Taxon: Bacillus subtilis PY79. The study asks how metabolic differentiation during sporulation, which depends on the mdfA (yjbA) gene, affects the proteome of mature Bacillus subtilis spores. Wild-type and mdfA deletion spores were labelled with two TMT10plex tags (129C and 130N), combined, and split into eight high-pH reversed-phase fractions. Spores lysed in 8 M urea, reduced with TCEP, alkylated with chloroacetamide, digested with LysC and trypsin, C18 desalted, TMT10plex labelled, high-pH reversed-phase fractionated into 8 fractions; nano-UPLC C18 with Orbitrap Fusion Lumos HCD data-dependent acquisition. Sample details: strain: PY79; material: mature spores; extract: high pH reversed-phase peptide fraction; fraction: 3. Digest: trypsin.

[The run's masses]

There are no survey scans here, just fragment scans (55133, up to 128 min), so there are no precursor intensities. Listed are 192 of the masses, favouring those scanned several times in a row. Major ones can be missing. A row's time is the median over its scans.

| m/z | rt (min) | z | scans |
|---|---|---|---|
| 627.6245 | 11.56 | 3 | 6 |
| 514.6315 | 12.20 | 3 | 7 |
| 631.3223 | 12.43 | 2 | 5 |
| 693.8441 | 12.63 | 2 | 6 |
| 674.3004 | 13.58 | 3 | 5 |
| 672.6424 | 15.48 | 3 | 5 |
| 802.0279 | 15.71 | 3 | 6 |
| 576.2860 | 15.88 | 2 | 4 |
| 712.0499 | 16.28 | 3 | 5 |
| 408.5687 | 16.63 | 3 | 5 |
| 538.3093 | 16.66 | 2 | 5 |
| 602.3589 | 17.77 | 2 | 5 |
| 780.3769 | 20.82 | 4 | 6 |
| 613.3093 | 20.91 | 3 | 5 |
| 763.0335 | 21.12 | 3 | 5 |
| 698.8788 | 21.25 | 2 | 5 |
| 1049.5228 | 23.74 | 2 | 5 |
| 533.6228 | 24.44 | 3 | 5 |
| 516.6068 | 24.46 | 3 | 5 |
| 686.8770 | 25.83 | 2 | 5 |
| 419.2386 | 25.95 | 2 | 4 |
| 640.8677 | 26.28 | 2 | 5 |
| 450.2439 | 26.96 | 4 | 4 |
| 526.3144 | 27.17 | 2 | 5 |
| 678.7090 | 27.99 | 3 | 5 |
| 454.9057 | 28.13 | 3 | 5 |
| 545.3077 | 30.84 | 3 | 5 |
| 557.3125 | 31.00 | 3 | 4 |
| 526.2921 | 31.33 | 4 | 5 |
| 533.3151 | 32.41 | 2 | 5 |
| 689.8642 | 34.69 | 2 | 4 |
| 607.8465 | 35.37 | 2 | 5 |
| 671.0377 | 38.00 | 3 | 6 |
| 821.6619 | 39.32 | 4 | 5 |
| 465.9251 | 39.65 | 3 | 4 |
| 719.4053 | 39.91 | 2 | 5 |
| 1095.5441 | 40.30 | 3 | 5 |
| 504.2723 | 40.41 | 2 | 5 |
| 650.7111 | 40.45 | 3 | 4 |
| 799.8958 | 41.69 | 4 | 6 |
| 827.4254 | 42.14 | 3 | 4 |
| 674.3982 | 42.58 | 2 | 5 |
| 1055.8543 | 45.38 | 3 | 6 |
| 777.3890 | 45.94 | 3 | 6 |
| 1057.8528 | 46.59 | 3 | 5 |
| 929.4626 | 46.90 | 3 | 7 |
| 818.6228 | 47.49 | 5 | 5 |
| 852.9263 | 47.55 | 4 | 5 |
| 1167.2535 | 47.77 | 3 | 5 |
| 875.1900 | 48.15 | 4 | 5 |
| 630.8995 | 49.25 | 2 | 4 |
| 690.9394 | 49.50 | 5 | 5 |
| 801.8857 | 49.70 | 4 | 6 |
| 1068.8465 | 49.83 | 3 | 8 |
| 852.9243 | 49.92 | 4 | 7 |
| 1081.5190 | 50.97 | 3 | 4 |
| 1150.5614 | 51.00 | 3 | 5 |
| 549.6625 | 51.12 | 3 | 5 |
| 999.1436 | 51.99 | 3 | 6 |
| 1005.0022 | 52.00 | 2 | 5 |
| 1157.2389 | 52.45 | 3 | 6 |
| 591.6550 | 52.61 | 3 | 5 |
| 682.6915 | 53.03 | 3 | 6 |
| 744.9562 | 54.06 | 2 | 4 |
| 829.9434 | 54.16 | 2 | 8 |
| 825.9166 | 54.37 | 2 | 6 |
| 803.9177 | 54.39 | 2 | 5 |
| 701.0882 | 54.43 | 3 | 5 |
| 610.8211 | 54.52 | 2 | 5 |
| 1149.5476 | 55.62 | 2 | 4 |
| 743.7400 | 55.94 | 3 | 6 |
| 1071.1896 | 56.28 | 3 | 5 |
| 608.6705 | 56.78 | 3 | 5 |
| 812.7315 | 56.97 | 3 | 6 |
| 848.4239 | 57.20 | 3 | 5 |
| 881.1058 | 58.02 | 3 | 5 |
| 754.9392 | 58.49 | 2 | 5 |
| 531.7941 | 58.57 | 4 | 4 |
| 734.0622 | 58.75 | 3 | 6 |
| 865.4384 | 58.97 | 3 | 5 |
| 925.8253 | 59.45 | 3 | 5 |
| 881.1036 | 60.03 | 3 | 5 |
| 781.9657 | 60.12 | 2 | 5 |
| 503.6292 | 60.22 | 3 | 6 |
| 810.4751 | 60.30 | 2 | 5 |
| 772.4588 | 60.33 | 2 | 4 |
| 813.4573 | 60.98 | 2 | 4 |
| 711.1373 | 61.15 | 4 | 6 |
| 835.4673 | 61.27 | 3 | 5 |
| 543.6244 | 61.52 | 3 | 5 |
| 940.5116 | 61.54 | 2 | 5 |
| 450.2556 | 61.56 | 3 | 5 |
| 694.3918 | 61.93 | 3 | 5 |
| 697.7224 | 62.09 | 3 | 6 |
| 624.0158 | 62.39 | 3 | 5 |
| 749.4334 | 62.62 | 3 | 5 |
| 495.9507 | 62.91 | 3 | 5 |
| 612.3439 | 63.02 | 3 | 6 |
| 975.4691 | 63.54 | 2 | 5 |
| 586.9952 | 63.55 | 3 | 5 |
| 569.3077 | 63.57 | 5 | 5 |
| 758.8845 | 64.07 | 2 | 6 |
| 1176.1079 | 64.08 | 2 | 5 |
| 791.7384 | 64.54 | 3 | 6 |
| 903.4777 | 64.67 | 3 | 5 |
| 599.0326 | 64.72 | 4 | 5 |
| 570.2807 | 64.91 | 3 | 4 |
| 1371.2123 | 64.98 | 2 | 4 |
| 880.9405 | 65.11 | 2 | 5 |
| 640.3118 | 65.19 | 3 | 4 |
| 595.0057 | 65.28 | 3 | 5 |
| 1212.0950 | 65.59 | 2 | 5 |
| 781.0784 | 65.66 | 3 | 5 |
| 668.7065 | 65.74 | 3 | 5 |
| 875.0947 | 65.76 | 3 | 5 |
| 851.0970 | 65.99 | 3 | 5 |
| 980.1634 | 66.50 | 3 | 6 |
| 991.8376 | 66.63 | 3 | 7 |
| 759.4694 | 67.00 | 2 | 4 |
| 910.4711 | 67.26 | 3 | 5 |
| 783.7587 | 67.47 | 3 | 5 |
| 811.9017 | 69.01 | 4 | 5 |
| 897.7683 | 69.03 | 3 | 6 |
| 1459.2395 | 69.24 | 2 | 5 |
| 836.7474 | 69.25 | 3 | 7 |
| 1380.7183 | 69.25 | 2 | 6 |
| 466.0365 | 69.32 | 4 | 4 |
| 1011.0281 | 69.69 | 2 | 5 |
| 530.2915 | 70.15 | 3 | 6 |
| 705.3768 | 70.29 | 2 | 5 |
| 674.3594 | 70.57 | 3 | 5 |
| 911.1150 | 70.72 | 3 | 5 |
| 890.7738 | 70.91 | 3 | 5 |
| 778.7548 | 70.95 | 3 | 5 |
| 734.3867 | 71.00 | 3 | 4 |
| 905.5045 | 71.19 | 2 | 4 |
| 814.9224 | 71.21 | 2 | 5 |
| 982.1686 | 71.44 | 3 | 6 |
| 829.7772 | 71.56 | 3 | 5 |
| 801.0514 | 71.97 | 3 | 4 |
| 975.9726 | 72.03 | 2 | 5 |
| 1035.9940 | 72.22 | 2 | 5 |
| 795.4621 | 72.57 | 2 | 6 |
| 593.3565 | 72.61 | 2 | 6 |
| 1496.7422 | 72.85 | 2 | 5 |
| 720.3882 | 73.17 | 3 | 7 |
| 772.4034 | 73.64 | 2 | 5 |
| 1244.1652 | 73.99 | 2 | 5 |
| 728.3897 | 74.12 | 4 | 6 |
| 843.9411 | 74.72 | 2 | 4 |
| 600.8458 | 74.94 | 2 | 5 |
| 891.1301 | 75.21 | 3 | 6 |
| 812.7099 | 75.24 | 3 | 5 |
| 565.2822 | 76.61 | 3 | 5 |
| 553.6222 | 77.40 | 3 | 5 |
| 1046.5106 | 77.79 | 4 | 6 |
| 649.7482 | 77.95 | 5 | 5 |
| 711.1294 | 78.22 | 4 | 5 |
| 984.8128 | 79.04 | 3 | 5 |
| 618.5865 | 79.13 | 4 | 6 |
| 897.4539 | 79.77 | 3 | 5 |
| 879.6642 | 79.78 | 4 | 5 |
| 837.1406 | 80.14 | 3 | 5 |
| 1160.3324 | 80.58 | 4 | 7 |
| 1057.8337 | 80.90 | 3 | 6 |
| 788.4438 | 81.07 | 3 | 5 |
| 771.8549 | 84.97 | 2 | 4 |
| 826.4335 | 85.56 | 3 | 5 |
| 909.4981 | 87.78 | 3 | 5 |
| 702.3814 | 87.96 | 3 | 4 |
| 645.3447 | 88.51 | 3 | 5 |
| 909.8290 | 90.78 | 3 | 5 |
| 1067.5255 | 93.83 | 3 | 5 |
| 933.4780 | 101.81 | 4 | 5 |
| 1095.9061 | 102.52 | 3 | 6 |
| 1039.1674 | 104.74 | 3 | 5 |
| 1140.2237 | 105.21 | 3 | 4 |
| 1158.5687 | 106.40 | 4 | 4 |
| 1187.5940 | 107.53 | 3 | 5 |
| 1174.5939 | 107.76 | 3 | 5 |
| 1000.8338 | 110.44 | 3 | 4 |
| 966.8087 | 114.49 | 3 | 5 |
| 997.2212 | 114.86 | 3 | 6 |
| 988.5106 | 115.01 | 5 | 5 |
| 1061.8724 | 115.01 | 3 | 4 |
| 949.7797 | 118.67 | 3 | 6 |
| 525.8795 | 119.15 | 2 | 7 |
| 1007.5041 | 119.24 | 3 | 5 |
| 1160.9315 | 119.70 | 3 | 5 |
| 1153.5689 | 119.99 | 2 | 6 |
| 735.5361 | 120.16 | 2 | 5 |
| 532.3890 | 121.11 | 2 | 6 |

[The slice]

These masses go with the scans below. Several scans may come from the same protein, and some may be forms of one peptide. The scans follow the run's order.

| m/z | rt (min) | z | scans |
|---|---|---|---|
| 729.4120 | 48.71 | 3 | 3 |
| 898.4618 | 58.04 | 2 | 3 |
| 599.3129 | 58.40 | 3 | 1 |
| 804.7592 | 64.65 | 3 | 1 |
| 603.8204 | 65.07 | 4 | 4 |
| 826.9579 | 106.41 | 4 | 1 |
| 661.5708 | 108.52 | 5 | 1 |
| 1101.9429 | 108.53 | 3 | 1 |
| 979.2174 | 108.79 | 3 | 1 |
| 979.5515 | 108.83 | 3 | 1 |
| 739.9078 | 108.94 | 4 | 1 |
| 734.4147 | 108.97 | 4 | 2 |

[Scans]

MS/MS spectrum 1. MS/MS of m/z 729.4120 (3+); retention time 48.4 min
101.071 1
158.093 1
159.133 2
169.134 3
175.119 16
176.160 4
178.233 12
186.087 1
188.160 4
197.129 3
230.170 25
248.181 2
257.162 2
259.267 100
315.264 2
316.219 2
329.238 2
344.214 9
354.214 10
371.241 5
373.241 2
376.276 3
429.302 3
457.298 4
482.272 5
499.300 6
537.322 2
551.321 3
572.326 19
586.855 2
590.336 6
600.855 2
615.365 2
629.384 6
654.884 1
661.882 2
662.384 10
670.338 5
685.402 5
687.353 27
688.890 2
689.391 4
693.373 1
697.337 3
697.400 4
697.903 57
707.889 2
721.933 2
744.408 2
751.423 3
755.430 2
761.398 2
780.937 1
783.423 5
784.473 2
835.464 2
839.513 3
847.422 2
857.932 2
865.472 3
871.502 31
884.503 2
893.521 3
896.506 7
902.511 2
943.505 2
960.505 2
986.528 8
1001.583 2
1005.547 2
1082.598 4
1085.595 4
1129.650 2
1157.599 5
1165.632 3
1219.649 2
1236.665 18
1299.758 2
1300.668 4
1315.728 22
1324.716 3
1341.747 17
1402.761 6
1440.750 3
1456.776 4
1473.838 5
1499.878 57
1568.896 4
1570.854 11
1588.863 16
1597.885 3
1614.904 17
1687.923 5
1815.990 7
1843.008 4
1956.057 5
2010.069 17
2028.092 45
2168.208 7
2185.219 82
Ion assignments: y1 +R = 175.12, y3 +PV = 371.24, y4 +Q = 499.30, y6 +SV = 685.40, y7 +V = 784.47, y8 +S = 871.50, y9 +D = 986.53, y10 +V = 1085.60, y11^2+ +K[+229.1629] = 721.93, y12 +G = 1499.88, y13 +D = 1614.90, y14^2+ +D = 865.47, y15 +L = 1843.01, b1 +[+229.1629]-N = 344.21, b2 +L = 457.30, b3 +D = 572.33, b4 +D = 687.35, b6^2+ +GK[+229.1629] = 551.32, b7^2+ +V = 600.86, b8 +D = 1315.73, b9 +S = 1402.76, b10^2+ +V = 751.42, b11 +S = 1588.86, b12 +V = 1687.92, b13 +Q = 1815.99, y1-NH3 = 158.09, y2-NH3 = 257.16, y3-NH3 = 354.21, y4-NH3 = 482.27, y13-NH3 = 1597.89, b9-NH3^2+ = 693.37, b11-H2O = 1570.85, b12-H2O^2+ = 835.46, a1 = 316.22, a2 = 429.30, int DGK[+229.1629]V = 629.38, Imm-Q = 101.07, tag ion = 230.17
Proposed peptides:
  [+229.1629]-NLDDGK[+229.1629]VDSVSVQPVR | 0.99
Another precursor seems to contribute: [+229.1629]-M[+15.9949]NENIIPLNR [z=2] - y7 = 839.51, b5 = 847.42, b6 = 960.51, y9 = 1082.60

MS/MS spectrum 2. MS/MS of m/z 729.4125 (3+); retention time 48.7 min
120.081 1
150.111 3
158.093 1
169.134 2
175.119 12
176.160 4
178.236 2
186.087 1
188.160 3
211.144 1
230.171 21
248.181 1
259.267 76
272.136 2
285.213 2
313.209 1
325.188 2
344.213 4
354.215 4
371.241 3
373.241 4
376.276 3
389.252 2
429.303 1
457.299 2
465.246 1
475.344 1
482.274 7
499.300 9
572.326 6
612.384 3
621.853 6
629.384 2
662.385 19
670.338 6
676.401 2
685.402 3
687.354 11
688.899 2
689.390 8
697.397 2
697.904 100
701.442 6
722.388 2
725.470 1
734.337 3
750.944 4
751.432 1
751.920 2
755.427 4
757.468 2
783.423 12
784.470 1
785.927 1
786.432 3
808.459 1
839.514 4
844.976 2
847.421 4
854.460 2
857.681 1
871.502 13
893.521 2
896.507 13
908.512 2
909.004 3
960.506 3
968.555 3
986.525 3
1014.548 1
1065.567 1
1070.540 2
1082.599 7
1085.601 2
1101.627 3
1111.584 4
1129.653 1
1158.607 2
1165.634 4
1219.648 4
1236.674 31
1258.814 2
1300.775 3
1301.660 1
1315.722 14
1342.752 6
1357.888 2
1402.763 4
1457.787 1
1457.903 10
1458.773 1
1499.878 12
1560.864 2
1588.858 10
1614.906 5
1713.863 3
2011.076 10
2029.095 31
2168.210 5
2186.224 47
Same precursor as scan 1 and at about the same time. Shared peaks include that scan's y4, y6, y7, y8, y9, y10, y12 and y13.
Ion assignments: y1 +R = 175.12, y3 +PV = 371.24, y4 +Q = 499.30, y6 +SV = 685.40, y7 +V = 784.47, y8 +S = 871.50, y9 +D = 986.53, y10 +V = 1085.60, y12 +GK[+229.1629] = 1499.88, y13 +D = 1614.91, b1 +[+229.1629]-N = 344.21, b2 +L = 457.30, b3 +D = 572.33, b4 +D = 687.35, b6 +GK[+229.1629] = 1101.63, b8 +VD = 1315.72, b9 +S = 1402.76, b11 +VS = 1588.86, y1-NH3 = 158.09, y3-NH3 = 354.22, y4-NH3 = 482.27, b11-H2O^2+ = 785.93, a2 = 429.30, a11 = 1560.86, prec = 2186.22, int VQP = 325.19, int DGK[+229.1629]V = 629.38, tag ion = 230.17
Proposed peptides:
  [+229.1629]-NLDDGK[+229.1629]VDSVSVQPVR | 0.99
Another precursor seems to contribute: [+229.1629]-M[+15.9949]NENIIPLNR [z=2] - y5 = 612.38, y6 = 725.47, b4 = 734.34, y7 = 839.51, b5 = 847.42, b6 = 960.51, y8 = 968.56, y9 = 1082.60

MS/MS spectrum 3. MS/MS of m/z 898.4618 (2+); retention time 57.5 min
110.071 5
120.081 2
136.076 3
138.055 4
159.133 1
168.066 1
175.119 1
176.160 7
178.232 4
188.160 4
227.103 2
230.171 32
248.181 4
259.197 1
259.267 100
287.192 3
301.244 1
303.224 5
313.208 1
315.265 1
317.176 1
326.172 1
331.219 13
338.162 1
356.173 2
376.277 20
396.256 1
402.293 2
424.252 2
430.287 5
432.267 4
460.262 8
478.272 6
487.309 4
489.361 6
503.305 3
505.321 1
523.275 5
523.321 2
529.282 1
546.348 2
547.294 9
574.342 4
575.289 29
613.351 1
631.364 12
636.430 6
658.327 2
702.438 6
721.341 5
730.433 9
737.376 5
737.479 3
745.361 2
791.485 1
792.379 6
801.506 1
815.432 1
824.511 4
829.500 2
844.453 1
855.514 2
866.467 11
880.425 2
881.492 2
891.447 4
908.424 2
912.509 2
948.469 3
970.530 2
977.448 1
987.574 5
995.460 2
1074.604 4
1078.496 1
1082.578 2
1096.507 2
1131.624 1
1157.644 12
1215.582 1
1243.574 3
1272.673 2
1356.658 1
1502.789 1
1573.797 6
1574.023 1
Ion assignments: y1 +K[+229.1629] = 376.28, y2 +I = 489.36, y3 +F = 636.43, y4 +T = 737.48, y5 +S = 824.51, y6 +Y = 987.57, y7 +S = 1074.60, b1 +[+229.1629]-T = 331.22, b2 +E = 460.26, b3 +N[+0.9840] = 575.29, y8-CH4SO = 1157.64, y9-CH4SO = 1272.67, b4-CH4SO = 658.33, b5-CH4SO = 745.36, b6-CH4SO = 908.42, b7-CH4SO = 995.46, b8-CH4SO = 1096.51, b9-CH4SO = 1243.57, b10-CH4SO = 1356.66, a1 = 303.22, a2 = 432.27, a3 = 547.29, prec-CH4SO^2+ = 866.47, Imm-F = 120.08, Imm-Y = 136.08, tag ion = 230.17
Proposed peptides:
  [+229.1629]-TEN[+0.9840]M[+15.9949]SYSTFIK[+229.1629] | 0.98

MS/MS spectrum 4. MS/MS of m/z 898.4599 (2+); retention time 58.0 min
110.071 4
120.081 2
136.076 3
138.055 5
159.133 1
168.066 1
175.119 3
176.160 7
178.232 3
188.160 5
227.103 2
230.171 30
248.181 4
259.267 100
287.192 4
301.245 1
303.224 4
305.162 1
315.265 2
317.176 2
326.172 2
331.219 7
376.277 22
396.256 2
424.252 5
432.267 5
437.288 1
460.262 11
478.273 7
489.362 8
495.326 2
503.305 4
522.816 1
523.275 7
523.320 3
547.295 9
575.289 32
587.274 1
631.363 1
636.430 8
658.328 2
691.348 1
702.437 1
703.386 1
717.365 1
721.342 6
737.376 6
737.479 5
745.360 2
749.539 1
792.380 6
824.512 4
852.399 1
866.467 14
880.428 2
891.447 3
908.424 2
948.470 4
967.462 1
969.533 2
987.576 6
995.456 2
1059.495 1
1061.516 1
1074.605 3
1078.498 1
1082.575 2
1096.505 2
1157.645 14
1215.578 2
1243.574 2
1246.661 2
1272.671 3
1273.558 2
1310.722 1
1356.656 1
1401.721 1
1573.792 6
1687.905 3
Same precursor as scan 3. Recurring here: scan 3's b3, y1, y2, y3, y4, y5, y6 and y7.
Ion assignments: y1 +K[+229.1629] = 376.28, y2 +I = 489.36, y3 +F = 636.43, y4 +T = 737.48, y5 +S = 824.51, y6 +Y = 987.58, y7 +S = 1074.61, b1 +[+229.1629]-T = 331.22, b2 +E = 460.26, b3 +N[+0.9840] = 575.29, y8-CH4SO = 1157.65, y9-CH4SO = 1272.67, y10-CH4SO = 1401.72, b4-CH4SO = 658.33, b5-CH4SO = 745.36, b6-CH4SO = 908.42, b7-CH4SO = 995.46, b8-CH4SO = 1096.51, b9-CH4SO = 1243.57, b10-CH4SO = 1356.66, a1 = 303.22, a2 = 432.27, a3 = 547.30, prec-CH4SO^2+ = 866.47, Imm-F = 120.08, Imm-Y = 136.08, tag ion = 230.17
Proposed peptides:
  [+229.1629]-TEN[+0.9840]M[+15.9949]SYSTFIK[+229.1629] | 0.98

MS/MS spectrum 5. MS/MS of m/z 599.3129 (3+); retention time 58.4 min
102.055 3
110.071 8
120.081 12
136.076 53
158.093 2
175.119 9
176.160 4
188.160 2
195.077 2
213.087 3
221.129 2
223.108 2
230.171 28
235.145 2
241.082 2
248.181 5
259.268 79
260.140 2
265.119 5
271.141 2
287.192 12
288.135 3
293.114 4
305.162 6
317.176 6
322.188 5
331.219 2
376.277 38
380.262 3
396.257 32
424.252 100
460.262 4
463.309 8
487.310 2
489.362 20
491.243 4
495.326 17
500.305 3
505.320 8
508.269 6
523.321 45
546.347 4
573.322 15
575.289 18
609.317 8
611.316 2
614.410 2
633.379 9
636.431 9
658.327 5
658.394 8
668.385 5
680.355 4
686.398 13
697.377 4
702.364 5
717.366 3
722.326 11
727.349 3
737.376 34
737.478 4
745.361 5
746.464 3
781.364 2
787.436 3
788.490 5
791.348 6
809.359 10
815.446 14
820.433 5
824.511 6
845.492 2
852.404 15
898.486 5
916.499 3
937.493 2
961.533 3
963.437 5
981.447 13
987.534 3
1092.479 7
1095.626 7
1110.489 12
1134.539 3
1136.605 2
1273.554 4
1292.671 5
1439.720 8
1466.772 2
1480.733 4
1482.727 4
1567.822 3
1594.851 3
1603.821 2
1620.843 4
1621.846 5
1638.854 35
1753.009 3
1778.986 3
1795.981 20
The same neutral mass as scan 3, in a different charge state. Shared peaks include scan 3's b1, b2, b3, y1, y2, y3, y4 and y5.
Ion assignments: y1 +K[+229.1629] = 376.28, y2 +I = 489.36, y3 +F = 636.43, y4 +T = 737.48, y5 +S = 824.51, b1 +[+229.1629]-T = 331.22, b2 +E = 460.26, b3 +N[+0.9840] = 575.29, b4 +M[+15.9949] = 722.33, b5 +S = 809.36, b4-CH4SO = 658.33, b5-CH4SO = 745.36, b5-H2O = 791.35, a5 = 781.36, Imm-E = 102.06, Imm-F = 120.08, Imm-Y = 136.08, tag ion = 230.17
Proposed peptides:
  [+229.1629]-TEN[+0.9840]M[+15.9949]SYSTFIK[+229.1629] | 0.99

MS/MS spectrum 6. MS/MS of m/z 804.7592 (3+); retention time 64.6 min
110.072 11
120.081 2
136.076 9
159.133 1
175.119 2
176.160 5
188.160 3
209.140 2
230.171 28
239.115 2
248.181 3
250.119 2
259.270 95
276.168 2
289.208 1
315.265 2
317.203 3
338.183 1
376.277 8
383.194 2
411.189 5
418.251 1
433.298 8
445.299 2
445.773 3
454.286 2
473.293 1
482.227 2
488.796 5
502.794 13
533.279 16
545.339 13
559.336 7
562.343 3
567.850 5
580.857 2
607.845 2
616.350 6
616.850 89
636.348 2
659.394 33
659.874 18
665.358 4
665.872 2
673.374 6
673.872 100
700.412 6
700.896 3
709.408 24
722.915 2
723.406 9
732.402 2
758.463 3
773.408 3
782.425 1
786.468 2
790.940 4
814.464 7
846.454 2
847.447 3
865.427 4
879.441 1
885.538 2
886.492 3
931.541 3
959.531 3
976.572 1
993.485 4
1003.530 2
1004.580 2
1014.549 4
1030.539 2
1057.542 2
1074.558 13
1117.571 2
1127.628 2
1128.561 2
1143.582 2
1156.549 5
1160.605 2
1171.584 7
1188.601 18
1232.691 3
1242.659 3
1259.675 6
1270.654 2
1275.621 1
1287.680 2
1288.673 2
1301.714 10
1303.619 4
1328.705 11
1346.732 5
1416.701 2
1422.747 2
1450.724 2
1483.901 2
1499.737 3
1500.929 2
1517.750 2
Ion assignments: y1 +K[+229.1629] = 376.28, y2 +G = 433.30, y3 +E = 562.34, y4 +P = 659.39, y5 +V = 758.46, b5 = 865.43, b6 +Q = 993.49, b7 +Y = 1156.55, b8 +F = 1303.62, b9 +L = 1416.70, b10 +T = 1517.75, b10-H2O = 1499.74, a2 = 250.12, a7 = 1128.56, a8 = 1275.62, Imm-H = 110.07, Imm-F = 120.08, Imm-Y = 136.08, tag ion = 230.17
Proposed peptides:
  NYDK[+229.1629]DQYFLTHVPEGK[+229.1629] | 0.90

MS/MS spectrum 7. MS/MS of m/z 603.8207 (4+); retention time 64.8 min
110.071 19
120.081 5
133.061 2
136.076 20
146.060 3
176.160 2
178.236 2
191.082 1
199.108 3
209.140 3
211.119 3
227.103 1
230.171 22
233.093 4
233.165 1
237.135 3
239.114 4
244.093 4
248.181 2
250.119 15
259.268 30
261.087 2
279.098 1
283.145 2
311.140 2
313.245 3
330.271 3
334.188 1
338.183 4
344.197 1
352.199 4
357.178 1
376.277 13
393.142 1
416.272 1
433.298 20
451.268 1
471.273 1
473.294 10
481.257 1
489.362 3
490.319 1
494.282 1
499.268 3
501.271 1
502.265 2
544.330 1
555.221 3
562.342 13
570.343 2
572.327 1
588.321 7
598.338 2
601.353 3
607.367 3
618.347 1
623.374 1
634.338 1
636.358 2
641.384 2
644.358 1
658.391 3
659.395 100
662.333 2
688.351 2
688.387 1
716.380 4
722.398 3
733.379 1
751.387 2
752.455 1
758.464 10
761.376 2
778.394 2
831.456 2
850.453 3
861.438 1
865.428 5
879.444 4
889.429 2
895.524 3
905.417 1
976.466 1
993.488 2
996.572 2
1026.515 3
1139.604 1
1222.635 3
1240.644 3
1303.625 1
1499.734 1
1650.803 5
Same neutral mass as scan 6, at another charge and at about the same time. The peaks in common include that scan's b5, b6, b8, y1, y2, y3, y4 and y5.
Ion assignments: y1 +K[+229.1629] = 376.28, y2 +G = 433.30, y3 +E = 562.34, y4 +P = 659.40, y5 +V = 758.46, y6 +H = 895.52, y7 +T = 996.57, b3 +NYD = 393.14, b5 +K[+229.1629]D = 865.43, b6 +Q = 993.49, b8 +YF = 1303.63, y2-NH3 = 416.27, y3-H2O = 544.33, y4-H2O = 641.38, b2-NH3 = 261.09, b4-NH3 = 733.38, b6-NH3 = 976.47, b10-H2O = 1499.73, a2 = 250.12, int PE-CO = 199.11, int HV-CO = 209.14, int TH-CO = 211.12, int PE = 227.10, int HV = 237.14, int TH = 239.11, int DQ = 244.09, int YD = 279.10, int YF-CO = 283.15, int YF = 311.14, int HVP = 334.19, int THV = 338.18, int LTH = 352.20, int LTHV = 451.27, int DK[+229.1629] = 473.29, int FLTH = 499.27, int DK[+229.1629]D = 588.32, int K[+229.1629]DQ = 601.35, int YDK[+229.1629] = 636.36, int DK[+229.1629]DQ = 716.38, int YDK[+229.1629]D = 751.39, Imm-H = 110.07, Imm-F = 120.08, Imm-Y = 136.08, tag ion = 230.17
Proposed peptides:
  NYDK[+229.1629]DQYFLTHVPEGK[+229.1629] | 0.99

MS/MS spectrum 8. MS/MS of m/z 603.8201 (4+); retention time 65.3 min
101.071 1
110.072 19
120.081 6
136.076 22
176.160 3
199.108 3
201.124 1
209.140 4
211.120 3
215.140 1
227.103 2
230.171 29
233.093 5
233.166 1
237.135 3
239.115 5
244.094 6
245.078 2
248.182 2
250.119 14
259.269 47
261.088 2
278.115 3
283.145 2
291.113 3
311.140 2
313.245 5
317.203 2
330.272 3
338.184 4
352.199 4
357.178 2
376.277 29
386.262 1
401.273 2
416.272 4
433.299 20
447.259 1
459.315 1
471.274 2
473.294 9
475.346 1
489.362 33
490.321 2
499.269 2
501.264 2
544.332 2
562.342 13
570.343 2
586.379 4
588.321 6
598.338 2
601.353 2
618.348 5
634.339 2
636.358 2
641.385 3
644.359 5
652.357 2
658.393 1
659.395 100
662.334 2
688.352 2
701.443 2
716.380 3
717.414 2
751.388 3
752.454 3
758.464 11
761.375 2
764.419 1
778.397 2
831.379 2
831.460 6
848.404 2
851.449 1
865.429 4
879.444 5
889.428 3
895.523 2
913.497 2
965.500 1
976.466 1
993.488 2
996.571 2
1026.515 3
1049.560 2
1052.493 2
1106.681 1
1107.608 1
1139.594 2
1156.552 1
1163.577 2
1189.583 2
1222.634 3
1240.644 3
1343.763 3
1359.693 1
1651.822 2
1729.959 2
The same precursor as scan 7. Recurring here: that scan's b6, y1, y2, y3, y4, y5, y6 and y7.
Ion assignments: y1 +K[+229.1629] = 376.28, y2 +G = 433.30, y3 +E = 562.34, y4 +P = 659.40, y5 +V = 758.46, y6 +H = 895.52, y7 +T = 996.57, b2 +NY = 278.12, b5 +DK[+229.1629]D = 865.43, b6 +Q = 993.49, b7 +Y = 1156.55, y2-NH3 = 416.27, y3-H2O = 544.33, y4-H2O = 641.39, b2-NH3 = 261.09, b5-NH3 = 848.40, b6-NH3 = 976.47, a2 = 250.12, a6 = 965.50, int PE-CO = 199.11, int HV-CO = 209.14, int TH-CO = 211.12, int LT = 215.14, int PE = 227.10, int HV = 237.14, int TH = 239.12, int DQ = 244.09, int YF-CO = 283.15, int YF = 311.14, int THV = 338.18, int LTH = 352.20, int DK[+229.1629] = 473.29, int FLTH = 499.27, int DK[+229.1629]D = 588.32, int K[+229.1629]DQ = 601.35, int YDK[+229.1629] = 636.36, int DK[+229.1629]DQ = 716.38, int YDK[+229.1629]D = 751.39, int K[+229.1629]DQY = 764.42, Imm-Q = 101.07, Imm-H = 110.07, Imm-F = 120.08, Imm-Y = 136.08, tag ion = 230.17
Proposed peptides:
  NYDK[+229.1629]DQYFLTHVPEGK[+229.1629] | 0.99

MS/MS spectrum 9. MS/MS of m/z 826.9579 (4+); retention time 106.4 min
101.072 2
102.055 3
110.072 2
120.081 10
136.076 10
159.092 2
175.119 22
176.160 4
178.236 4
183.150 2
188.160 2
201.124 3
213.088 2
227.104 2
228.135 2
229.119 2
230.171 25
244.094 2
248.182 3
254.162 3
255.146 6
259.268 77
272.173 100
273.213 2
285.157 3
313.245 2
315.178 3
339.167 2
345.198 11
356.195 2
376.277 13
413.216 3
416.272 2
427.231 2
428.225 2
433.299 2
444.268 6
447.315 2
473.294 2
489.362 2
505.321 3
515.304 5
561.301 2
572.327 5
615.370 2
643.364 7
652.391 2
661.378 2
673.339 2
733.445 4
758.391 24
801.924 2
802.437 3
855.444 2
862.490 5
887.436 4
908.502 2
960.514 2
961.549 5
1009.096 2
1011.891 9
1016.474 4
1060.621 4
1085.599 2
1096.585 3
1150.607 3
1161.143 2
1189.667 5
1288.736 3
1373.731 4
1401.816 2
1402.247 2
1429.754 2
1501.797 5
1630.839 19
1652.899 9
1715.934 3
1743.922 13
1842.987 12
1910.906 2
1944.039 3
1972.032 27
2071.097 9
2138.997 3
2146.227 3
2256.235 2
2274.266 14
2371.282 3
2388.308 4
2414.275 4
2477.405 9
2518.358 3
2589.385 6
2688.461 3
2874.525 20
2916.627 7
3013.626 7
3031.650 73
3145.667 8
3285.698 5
Ion assignments: y1 +R = 175.12, y2 +P = 272.17, b1 +[+229.1629]-D = 345.20, b2 +V = 444.27, b3 +A = 515.30, b4 +G = 572.33, b5 +A = 643.36, b6 +D = 758.39, b7 +E = 887.44, b8 +E = 1016.47, b9 +K[+229.1629] = 1373.73, b10 +Q = 1501.80, b11 +E = 1630.84, b12 +L = 1743.92, b13 +V = 1842.99, b14 +E = 1972.03, b15 +V = 2071.10, b16^2+ +V = 1085.60, b20 = 2916.63, b21 +D = 3031.65, y2-H2O = 254.16, y2-NH3 = 255.15, b21-H2O = 3013.63, a2 = 416.27, a5 = 615.37, a12 = 1715.93, a14 = 1944.04, int VE-CO = 201.12, int DP = 213.09, int VAG = 228.14, int VE = 229.12, int GAD = 244.09, int K[+229.1629]D = 473.29, int FLK[+229.1629]D = 733.45, Imm-Q = 101.07, Imm-E = 102.06, Imm-F = 120.08, tag ion = 230.17
Proposed peptides:
  [+229.1629]-DVAGADEEK[+229.1629]QELVEVVEFLK[+229.1629]DPR picked at isotope +2 | 0.99

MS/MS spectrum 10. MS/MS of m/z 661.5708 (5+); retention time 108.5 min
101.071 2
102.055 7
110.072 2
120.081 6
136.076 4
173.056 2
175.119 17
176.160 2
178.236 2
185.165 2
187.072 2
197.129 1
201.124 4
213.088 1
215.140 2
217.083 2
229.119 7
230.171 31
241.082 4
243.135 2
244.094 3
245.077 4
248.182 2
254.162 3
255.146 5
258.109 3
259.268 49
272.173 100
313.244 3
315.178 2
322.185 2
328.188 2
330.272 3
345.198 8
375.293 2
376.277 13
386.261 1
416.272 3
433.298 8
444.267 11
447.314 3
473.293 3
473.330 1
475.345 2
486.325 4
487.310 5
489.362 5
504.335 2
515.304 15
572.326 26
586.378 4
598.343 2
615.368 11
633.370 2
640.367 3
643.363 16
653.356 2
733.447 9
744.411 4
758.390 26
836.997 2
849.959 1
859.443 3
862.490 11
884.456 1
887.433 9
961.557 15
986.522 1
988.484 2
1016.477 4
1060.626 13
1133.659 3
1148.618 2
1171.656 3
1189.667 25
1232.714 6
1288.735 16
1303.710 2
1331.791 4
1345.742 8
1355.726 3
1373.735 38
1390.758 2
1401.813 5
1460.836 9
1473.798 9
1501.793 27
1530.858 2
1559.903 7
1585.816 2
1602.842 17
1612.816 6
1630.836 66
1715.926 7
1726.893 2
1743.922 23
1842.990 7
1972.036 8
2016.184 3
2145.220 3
Ion assignments: y1 +R = 175.12, y2 +P = 272.17, y7 = 1133.66, y8 +V = 1232.71, y9 +V = 1331.79, y10 +E = 1460.84, y11 +V = 1559.90, y12^2+ +L = 837.00, b1 +[+229.1629]-D = 345.20, b2 +V = 444.27, b3 +A = 515.30, b4 +G = 572.33, b5 +A = 643.36, b6 +D = 758.39, b7 +E = 887.43, b8 +E = 1016.48, b9 +K[+229.1629] = 1373.74, b10 +Q = 1501.79, b11 +E = 1630.84, b12 +L = 1743.92, b13 +V = 1842.99, b14 +E = 1972.04, b14^2+ = 986.52, y2-H2O = 254.16, y2-NH3 = 255.15, b9-H2O = 1355.73, b11-H2O = 1612.82, b12-NH3 = 1726.89, a2 = 416.27, a3 = 487.31, a5 = 615.37, a7 = 859.44, a8 = 988.48, a9 = 1345.74, a10 = 1473.80, a11 = 1602.84, a12 = 1715.93, int AD = 187.07, int VE-CO = 201.12, int DP = 213.09, int EL-CO = 215.14, int DE-CO = 217.08, int VE = 229.12, int EL = 243.14, int GAD = 244.09, int DE = 245.08, int QE = 258.11, int VEV = 328.19, int K[+229.1629]D = 473.29, int K[+229.1629]Q = 486.33, int LK[+229.1629]D = 586.38, int FLK[+229.1629]D = 733.45, int EEK[+229.1629]Q = 744.41, Imm-Q = 101.07, Imm-E = 102.06, Imm-F = 120.08, tag ion = 230.17
Proposed peptides:
  [+229.1629]-DVAGADEEK[+229.1629]QELVEVVEFLK[+229.1629]DPR picked at isotope +1 | 0.99

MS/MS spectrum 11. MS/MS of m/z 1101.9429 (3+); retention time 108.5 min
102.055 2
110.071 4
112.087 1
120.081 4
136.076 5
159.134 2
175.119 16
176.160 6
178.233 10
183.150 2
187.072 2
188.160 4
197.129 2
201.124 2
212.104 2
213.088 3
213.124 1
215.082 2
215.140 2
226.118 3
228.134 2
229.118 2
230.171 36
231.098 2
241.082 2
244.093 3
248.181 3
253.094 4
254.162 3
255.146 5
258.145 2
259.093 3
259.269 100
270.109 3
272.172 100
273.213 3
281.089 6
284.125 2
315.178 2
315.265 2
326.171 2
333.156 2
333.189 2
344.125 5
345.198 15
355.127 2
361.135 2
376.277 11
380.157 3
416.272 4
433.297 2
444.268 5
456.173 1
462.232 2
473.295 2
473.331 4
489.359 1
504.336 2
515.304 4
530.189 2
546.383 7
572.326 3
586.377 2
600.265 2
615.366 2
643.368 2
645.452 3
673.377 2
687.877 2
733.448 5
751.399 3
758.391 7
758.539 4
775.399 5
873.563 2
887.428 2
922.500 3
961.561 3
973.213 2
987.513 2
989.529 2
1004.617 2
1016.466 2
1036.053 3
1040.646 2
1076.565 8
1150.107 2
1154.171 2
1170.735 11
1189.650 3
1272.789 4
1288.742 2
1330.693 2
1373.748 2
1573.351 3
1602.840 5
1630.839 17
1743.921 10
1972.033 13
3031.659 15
Ion assignments: y1 +R = 175.12, y2 +P = 272.17, y6 = 1004.62, b1 +[+229.1629]-D = 345.20, b2 +V = 444.27, b3 +A = 515.30, b4 +G = 572.33, b5 +A = 643.37, b6 +D = 758.39, b7 +E = 887.43, b8 +E = 1016.47, b9 +K[+229.1629] = 1373.75, b10^2+ +Q = 751.40, b11 +E = 1630.84, b12 +L = 1743.92, b14 +VE = 1972.03, b15^2+ +V = 1036.05, b17^2+ +VE = 1150.11, b21 = 3031.66, y2-H2O = 254.16, y2-NH3 = 255.15, a2 = 416.27, a5 = 615.37, a11 = 1602.84, int AD = 187.07, int VE-CO = 201.12, int DP = 213.09, int VAG = 228.13, int VE = 229.12, int EE-CO = 231.10, int EE-H2O = 241.08, int GAD = 244.09, int EE = 259.09, int K[+229.1629]D = 473.30, int LK[+229.1629]D = 586.38, int FLK[+229.1629]D = 733.45, Imm-E = 102.06, Imm-R-NH3 = 112.09, Imm-F = 120.08, tag ion = 230.17
Proposed peptides:
  [+229.1629]-DVAGADEEK[+229.1629]QELVEVVEFLK[+229.1629]DPR picked at isotope +1 | 0.99

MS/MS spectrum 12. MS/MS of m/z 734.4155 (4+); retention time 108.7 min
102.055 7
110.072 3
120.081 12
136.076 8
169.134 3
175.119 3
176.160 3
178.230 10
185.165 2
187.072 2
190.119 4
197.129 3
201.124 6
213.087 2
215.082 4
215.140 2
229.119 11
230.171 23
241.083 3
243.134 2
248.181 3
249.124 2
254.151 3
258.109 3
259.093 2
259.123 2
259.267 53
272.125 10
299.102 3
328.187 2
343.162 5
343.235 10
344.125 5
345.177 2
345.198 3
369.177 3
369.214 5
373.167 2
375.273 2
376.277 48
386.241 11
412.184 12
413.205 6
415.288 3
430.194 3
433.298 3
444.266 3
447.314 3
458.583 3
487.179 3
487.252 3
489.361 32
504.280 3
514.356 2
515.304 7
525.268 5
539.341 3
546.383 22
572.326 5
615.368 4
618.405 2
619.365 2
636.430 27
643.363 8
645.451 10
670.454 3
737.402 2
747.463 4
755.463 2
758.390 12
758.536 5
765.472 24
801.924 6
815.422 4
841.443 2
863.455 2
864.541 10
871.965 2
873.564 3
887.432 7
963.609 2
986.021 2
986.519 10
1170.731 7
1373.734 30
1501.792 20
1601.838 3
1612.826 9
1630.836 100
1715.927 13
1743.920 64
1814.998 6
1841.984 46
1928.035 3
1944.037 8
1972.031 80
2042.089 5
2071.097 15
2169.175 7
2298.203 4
Ion assignments: y1 +K[+229.1629] = 376.28, y2 +L = 489.36, y3 +F = 636.43, y4 +E = 765.47, y5 +V = 864.54, y6 +V = 963.61, b1 +[+229.1629]-D = 345.20, b2 +V = 444.27, b3 +A = 515.30, b4 +G = 572.33, b5 +A = 643.36, b6 +D = 758.39, b7 +E = 887.43, b9 +EK[+229.1629] = 1373.73, b10 +Q = 1501.79, b11 +E = 1630.84, b12 +L = 1743.92, b14 +VE = 1972.03, b14^2+ = 986.52, b15 +V = 2071.10, y4-H2O = 747.46, b11-H2O = 1612.83, b12-H2O^2+ = 863.46, a5 = 615.37, a12 = 1715.93, a14 = 1944.04, int AD = 187.07, int VE-CO = 201.12, int EL-CO = 215.14, int VE = 229.12, int EE-H2O = 241.08, int EL = 243.13, int QE = 258.11, int EE = 259.09, int VEV = 328.19, Imm-E = 102.06, Imm-F = 120.08, tag ion = 230.17
Proposed peptides:
  [+229.1629]-DVAGADEEK[+229.1629]QELVEVVEFLK[+229.1629] | 0.99

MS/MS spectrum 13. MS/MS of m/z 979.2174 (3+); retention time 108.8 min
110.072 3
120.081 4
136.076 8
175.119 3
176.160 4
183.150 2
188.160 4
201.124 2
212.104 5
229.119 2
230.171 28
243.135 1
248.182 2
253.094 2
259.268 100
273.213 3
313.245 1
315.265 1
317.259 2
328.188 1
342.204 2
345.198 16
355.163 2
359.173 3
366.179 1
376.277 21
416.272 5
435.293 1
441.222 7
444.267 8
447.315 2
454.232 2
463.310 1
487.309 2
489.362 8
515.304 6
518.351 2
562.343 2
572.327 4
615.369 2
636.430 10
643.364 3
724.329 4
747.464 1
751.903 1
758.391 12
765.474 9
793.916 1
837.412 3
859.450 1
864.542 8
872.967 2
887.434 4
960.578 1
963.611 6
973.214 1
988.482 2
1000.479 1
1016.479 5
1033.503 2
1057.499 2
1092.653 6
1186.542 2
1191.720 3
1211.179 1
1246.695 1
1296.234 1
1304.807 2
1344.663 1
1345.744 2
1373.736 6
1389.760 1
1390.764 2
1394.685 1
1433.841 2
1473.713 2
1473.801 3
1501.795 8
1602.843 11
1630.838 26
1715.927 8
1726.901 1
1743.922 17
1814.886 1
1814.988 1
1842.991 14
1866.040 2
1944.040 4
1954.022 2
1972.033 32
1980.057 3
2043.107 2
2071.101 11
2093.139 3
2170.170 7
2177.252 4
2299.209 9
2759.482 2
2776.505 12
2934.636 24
Ion assignments: y1 +K[+229.1629] = 376.28, y2 +L = 489.36, y3 +F = 636.43, y4 +E = 765.47, y5 +V = 864.54, y6 +V = 963.61, y7 +E = 1092.65, y8 +V = 1191.72, y9 +L = 1304.81, y10 +E = 1433.84, y14 = 2177.25, b1 +[+229.1629]-D = 345.20, b2 +V = 444.27, b3 +A = 515.30, b4 +G = 572.33, b5 +A = 643.36, b6 +D = 758.39, b7 +E = 887.43, b8 +E = 1016.48, b9 +K[+229.1629] = 1373.74, b10 +Q = 1501.80, b11 +E = 1630.84, b12 +L = 1743.92, b13 +V = 1842.99, b14 +E = 1972.03, b15 +V = 2071.10, b16 +V = 2170.17, b17 +E = 2299.21, y4-H2O = 747.46, b12-NH3 = 1726.90, b14-H2O = 1954.02, a2 = 416.27, a3 = 487.31, a5 = 615.37, a8 = 988.48, a9 = 1345.74, a10 = 1473.80, a11 = 1602.84, a12 = 1715.93, a13 = 1814.99, a14 = 1944.04, a15 = 2043.11, prec-NH3^3+ = 973.21, prec = 2934.64, int VE-CO = 201.12, int VE = 229.12, int EL = 243.14, int VEV = 328.19, int ELV = 342.20, Imm-F = 120.08, tag ion = 230.17
Proposed peptides:
  [+229.1629]-DVAGADEEK[+229.1629]QELVEVVEFLK[+229.1629] picked at isotope +1 | 0.99

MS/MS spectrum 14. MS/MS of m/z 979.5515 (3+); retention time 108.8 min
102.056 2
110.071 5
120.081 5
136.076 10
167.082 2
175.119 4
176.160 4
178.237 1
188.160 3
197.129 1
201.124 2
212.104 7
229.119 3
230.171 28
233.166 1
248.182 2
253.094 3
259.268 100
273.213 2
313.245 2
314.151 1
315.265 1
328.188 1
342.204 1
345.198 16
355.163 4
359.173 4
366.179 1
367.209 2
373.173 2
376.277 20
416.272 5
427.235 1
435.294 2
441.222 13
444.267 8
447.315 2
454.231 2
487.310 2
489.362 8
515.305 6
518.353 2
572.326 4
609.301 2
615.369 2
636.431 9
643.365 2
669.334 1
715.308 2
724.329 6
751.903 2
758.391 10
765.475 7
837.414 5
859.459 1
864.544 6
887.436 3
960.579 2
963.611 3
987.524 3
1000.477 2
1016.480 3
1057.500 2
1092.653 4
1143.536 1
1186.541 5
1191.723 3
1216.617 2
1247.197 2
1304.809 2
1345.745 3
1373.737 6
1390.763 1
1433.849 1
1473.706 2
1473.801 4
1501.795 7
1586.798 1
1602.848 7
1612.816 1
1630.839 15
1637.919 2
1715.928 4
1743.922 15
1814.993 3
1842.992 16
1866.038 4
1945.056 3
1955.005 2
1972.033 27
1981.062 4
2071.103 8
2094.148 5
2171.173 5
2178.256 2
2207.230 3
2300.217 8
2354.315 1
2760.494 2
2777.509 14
Ion assignments: y1 +K[+229.1629] = 376.28, y2 +L = 489.36, y3 +F = 636.43, y4 +E = 765.48, y5 +V = 864.54, y6 +V = 963.61, y7 +E = 1092.65, y8 +V = 1191.72, y9 +L = 1304.81, y10 +E = 1433.85, b1 +[+229.1629]-D = 345.20, b2 +V = 444.27, b3 +A = 515.31, b4 +G = 572.33, b5 +A = 643.37, b6 +D = 758.39, b7 +E = 887.44, b8 +E = 1016.48, b9 +K[+229.1629] = 1373.74, b10 +Q = 1501.80, b11 +E = 1630.84, b12 +L = 1743.92, b13 +V = 1842.99, b14 +E = 1972.03, b15 +V = 2071.10, b11-H2O = 1612.82, b14-NH3 = 1955.01, a2 = 416.27, a3 = 487.31, a5 = 615.37, a9 = 1345.75, a10 = 1473.80, a11 = 1602.85, a12 = 1715.93, a13 = 1814.99, int VEV = 328.19, int ELV = 342.20, Imm-E = 102.06, Imm-F = 120.08, tag ion = 230.17
Proposed peptides:
  [+229.1629]-DVAGADEEK[+229.1629]QELVEVVEFLK[+229.1629] picked at isotope +2 | 0.99

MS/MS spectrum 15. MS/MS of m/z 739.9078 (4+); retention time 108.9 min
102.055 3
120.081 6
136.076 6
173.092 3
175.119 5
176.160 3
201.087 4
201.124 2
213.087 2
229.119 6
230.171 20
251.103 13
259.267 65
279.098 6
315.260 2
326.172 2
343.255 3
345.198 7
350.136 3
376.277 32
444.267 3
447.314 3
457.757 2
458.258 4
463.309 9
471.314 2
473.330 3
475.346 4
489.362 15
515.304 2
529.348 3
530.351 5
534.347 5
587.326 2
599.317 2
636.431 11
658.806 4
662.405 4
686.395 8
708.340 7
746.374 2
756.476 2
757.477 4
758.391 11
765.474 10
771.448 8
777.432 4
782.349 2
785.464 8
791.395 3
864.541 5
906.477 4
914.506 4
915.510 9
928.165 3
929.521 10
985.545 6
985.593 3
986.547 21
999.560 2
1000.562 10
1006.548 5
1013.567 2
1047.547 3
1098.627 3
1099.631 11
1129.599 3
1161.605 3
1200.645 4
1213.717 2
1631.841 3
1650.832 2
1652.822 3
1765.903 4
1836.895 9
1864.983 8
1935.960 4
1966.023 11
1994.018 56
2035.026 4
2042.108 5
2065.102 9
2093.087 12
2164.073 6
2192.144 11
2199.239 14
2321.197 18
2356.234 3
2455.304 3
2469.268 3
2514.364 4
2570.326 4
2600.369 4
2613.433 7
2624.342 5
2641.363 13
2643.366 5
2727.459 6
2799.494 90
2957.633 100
Against scan 12, the neutral mass is about 21.97 Da heavier. Shared peaks include that scan's b2, b3, b6, y1, y2, y3, y4 and y5. Shifted by that mass: that scan's b11 to 1652.82, b12 to 1765.90, b14 to 1994.02, b15 to 2093.09.
Ion assignments: y1 +K[+229.1629] = 376.28, y2 +L = 489.36, y3 +F = 636.43, y4 +E = 765.47, y5 +V = 864.54, y14 = 2199.24, b1 +[+229.1629]-D = 345.20, b2 +V = 444.27, b3 +A = 515.30, b6 +GAD = 758.39, b11 = 1652.82, b12 +L = 1765.90, b13 +V = 1864.98, b14 +E = 1994.02, b15 +V = 2093.09, b16 +V = 2192.14, b17 +E = 2321.20, a14 = 1966.02, a15 = 2065.10, Imm-E = 102.06, Imm-F = 120.08, tag ion = 230.17
Proposed peptides:
  [+229.1629]-DVAGADEEK[+229.1629]QELVEVVEFLK[+229.1629] plus a sodium ion in place of a proton (+21.982 Da), site not determined | 0.90

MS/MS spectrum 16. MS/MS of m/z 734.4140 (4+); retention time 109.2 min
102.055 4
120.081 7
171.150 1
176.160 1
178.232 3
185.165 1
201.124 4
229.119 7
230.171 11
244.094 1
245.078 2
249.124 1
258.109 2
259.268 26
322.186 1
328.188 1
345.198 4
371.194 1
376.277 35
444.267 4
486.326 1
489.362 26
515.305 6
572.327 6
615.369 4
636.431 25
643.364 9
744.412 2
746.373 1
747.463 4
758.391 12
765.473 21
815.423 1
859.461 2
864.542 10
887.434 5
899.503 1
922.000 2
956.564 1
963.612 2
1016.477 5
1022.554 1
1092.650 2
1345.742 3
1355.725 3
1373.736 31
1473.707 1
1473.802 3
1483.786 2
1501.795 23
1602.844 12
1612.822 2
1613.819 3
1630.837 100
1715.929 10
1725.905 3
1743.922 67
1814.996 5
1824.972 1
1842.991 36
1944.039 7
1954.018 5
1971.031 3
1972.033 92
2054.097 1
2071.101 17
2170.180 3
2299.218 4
Same precursor as scan 12. The peaks in common include scan 12's b14, b15, y1, y2, y3, y4, y5 and y6.
Ion assignments: y1 +K[+229.1629] = 376.28, y2 +L = 489.36, y3 +F = 636.43, y4 +E = 765.47, y5 +V = 864.54, y6 +V = 963.61, y7 +E = 1092.65, b1 +[+229.1629]-D = 345.20, b2 +V = 444.27, b3 +A = 515.31, b4 +G = 572.33, b5 +A = 643.36, b6 +D = 758.39, b7 +E = 887.43, b8 +E = 1016.48, b9 +K[+229.1629] = 1373.74, b10 +Q = 1501.80, b11 +E = 1630.84, b12 +L = 1743.92, b13 +V = 1842.99, b13^2+ = 922.00, b14 +E = 1972.03, b15 +V = 2071.10, b16 +V = 2170.18, b17 +E = 2299.22, y4-H2O = 747.46, b9-H2O = 1355.73, b10-H2O = 1483.79, b11-H2O = 1612.82, b11-NH3 = 1613.82, b12-H2O = 1725.91, b13-H2O = 1824.97, b14-H2O = 1954.02, a5 = 615.37, a9 = 1345.74, a10 = 1473.80, a11 = 1602.84, a12 = 1715.93, a13 = 1815.00, a14 = 1944.04, int VE-CO = 201.12, int VE = 229.12, int GAD = 244.09, int DE = 245.08, int QE = 258.11, int VEV = 328.19, int QEL = 371.19, int K[+229.1629]Q = 486.33, int EEK[+229.1629]Q = 744.41, Imm-E = 102.06, Imm-F = 120.08, tag ion = 230.17
Proposed peptides:
  [+229.1629]-DVAGADEEK[+229.1629]QELVEVVEFLK[+229.1629] | 0.99

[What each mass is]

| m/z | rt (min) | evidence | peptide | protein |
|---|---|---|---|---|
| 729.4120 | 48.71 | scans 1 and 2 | [+229.1629]-NLDDGK[+229.1629]VDSVSVQPVR | ftsH |
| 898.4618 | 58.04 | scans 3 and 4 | [+229.1629]-TEN[+0.9840]M[+15.9949]SYSTFIK[+229.1629] | ftsH |
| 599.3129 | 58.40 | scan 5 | [+229.1629]-TEN[+0.9840]M[+15.9949]SYSTFIK[+229.1629] | ftsH |
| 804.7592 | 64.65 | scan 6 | NYDK[+229.1629]DQYFLTHVPEGK[+229.1629] | ftsH |
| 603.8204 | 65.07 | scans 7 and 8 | NYDK[+229.1629]DQYFLTHVPEGK[+229.1629] | ftsH |
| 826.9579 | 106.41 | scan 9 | [+229.1629]-DVAGADEEK[+229.1629]QELVEVVEFLK[+229.1629]DPR picked at isotope +2 | ftsH |
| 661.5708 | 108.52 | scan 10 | [+229.1629]-DVAGADEEK[+229.1629]QELVEVVEFLK[+229.1629]DPR picked at isotope +1 | ftsH |
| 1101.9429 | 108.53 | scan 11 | [+229.1629]-DVAGADEEK[+229.1629]QELVEVVEFLK[+229.1629]DPR picked at isotope +1 | ftsH |
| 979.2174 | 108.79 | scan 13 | [+229.1629]-DVAGADEEK[+229.1629]QELVEVVEFLK[+229.1629] picked at isotope +1 | ftsH |
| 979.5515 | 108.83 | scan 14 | [+229.1629]-DVAGADEEK[+229.1629]QELVEVVEFLK[+229.1629] picked at isotope +2 | ftsH |
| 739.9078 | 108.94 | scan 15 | [+229.1629]-DVAGADEEK[+229.1629]QELVEVVEFLK[+229.1629] + a sodium ion in place of a proton (+21.982 Da) (site open) | ftsH |
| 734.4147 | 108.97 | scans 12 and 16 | [+229.1629]-DVAGADEEK[+229.1629]QELVEVVEFLK[+229.1629] | ftsH |

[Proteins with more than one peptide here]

- Scans 1, 2, 3, 4, 5, 6, 7, 8, 9, 10, 11, 12, 13, 14, 15 and 16: 5 peptides of ATP-dependent zinc metalloprotease FtsH (ftsH, P37476). These scans cover residues 32-58, 69-84 and 162-184 of its 637 residues.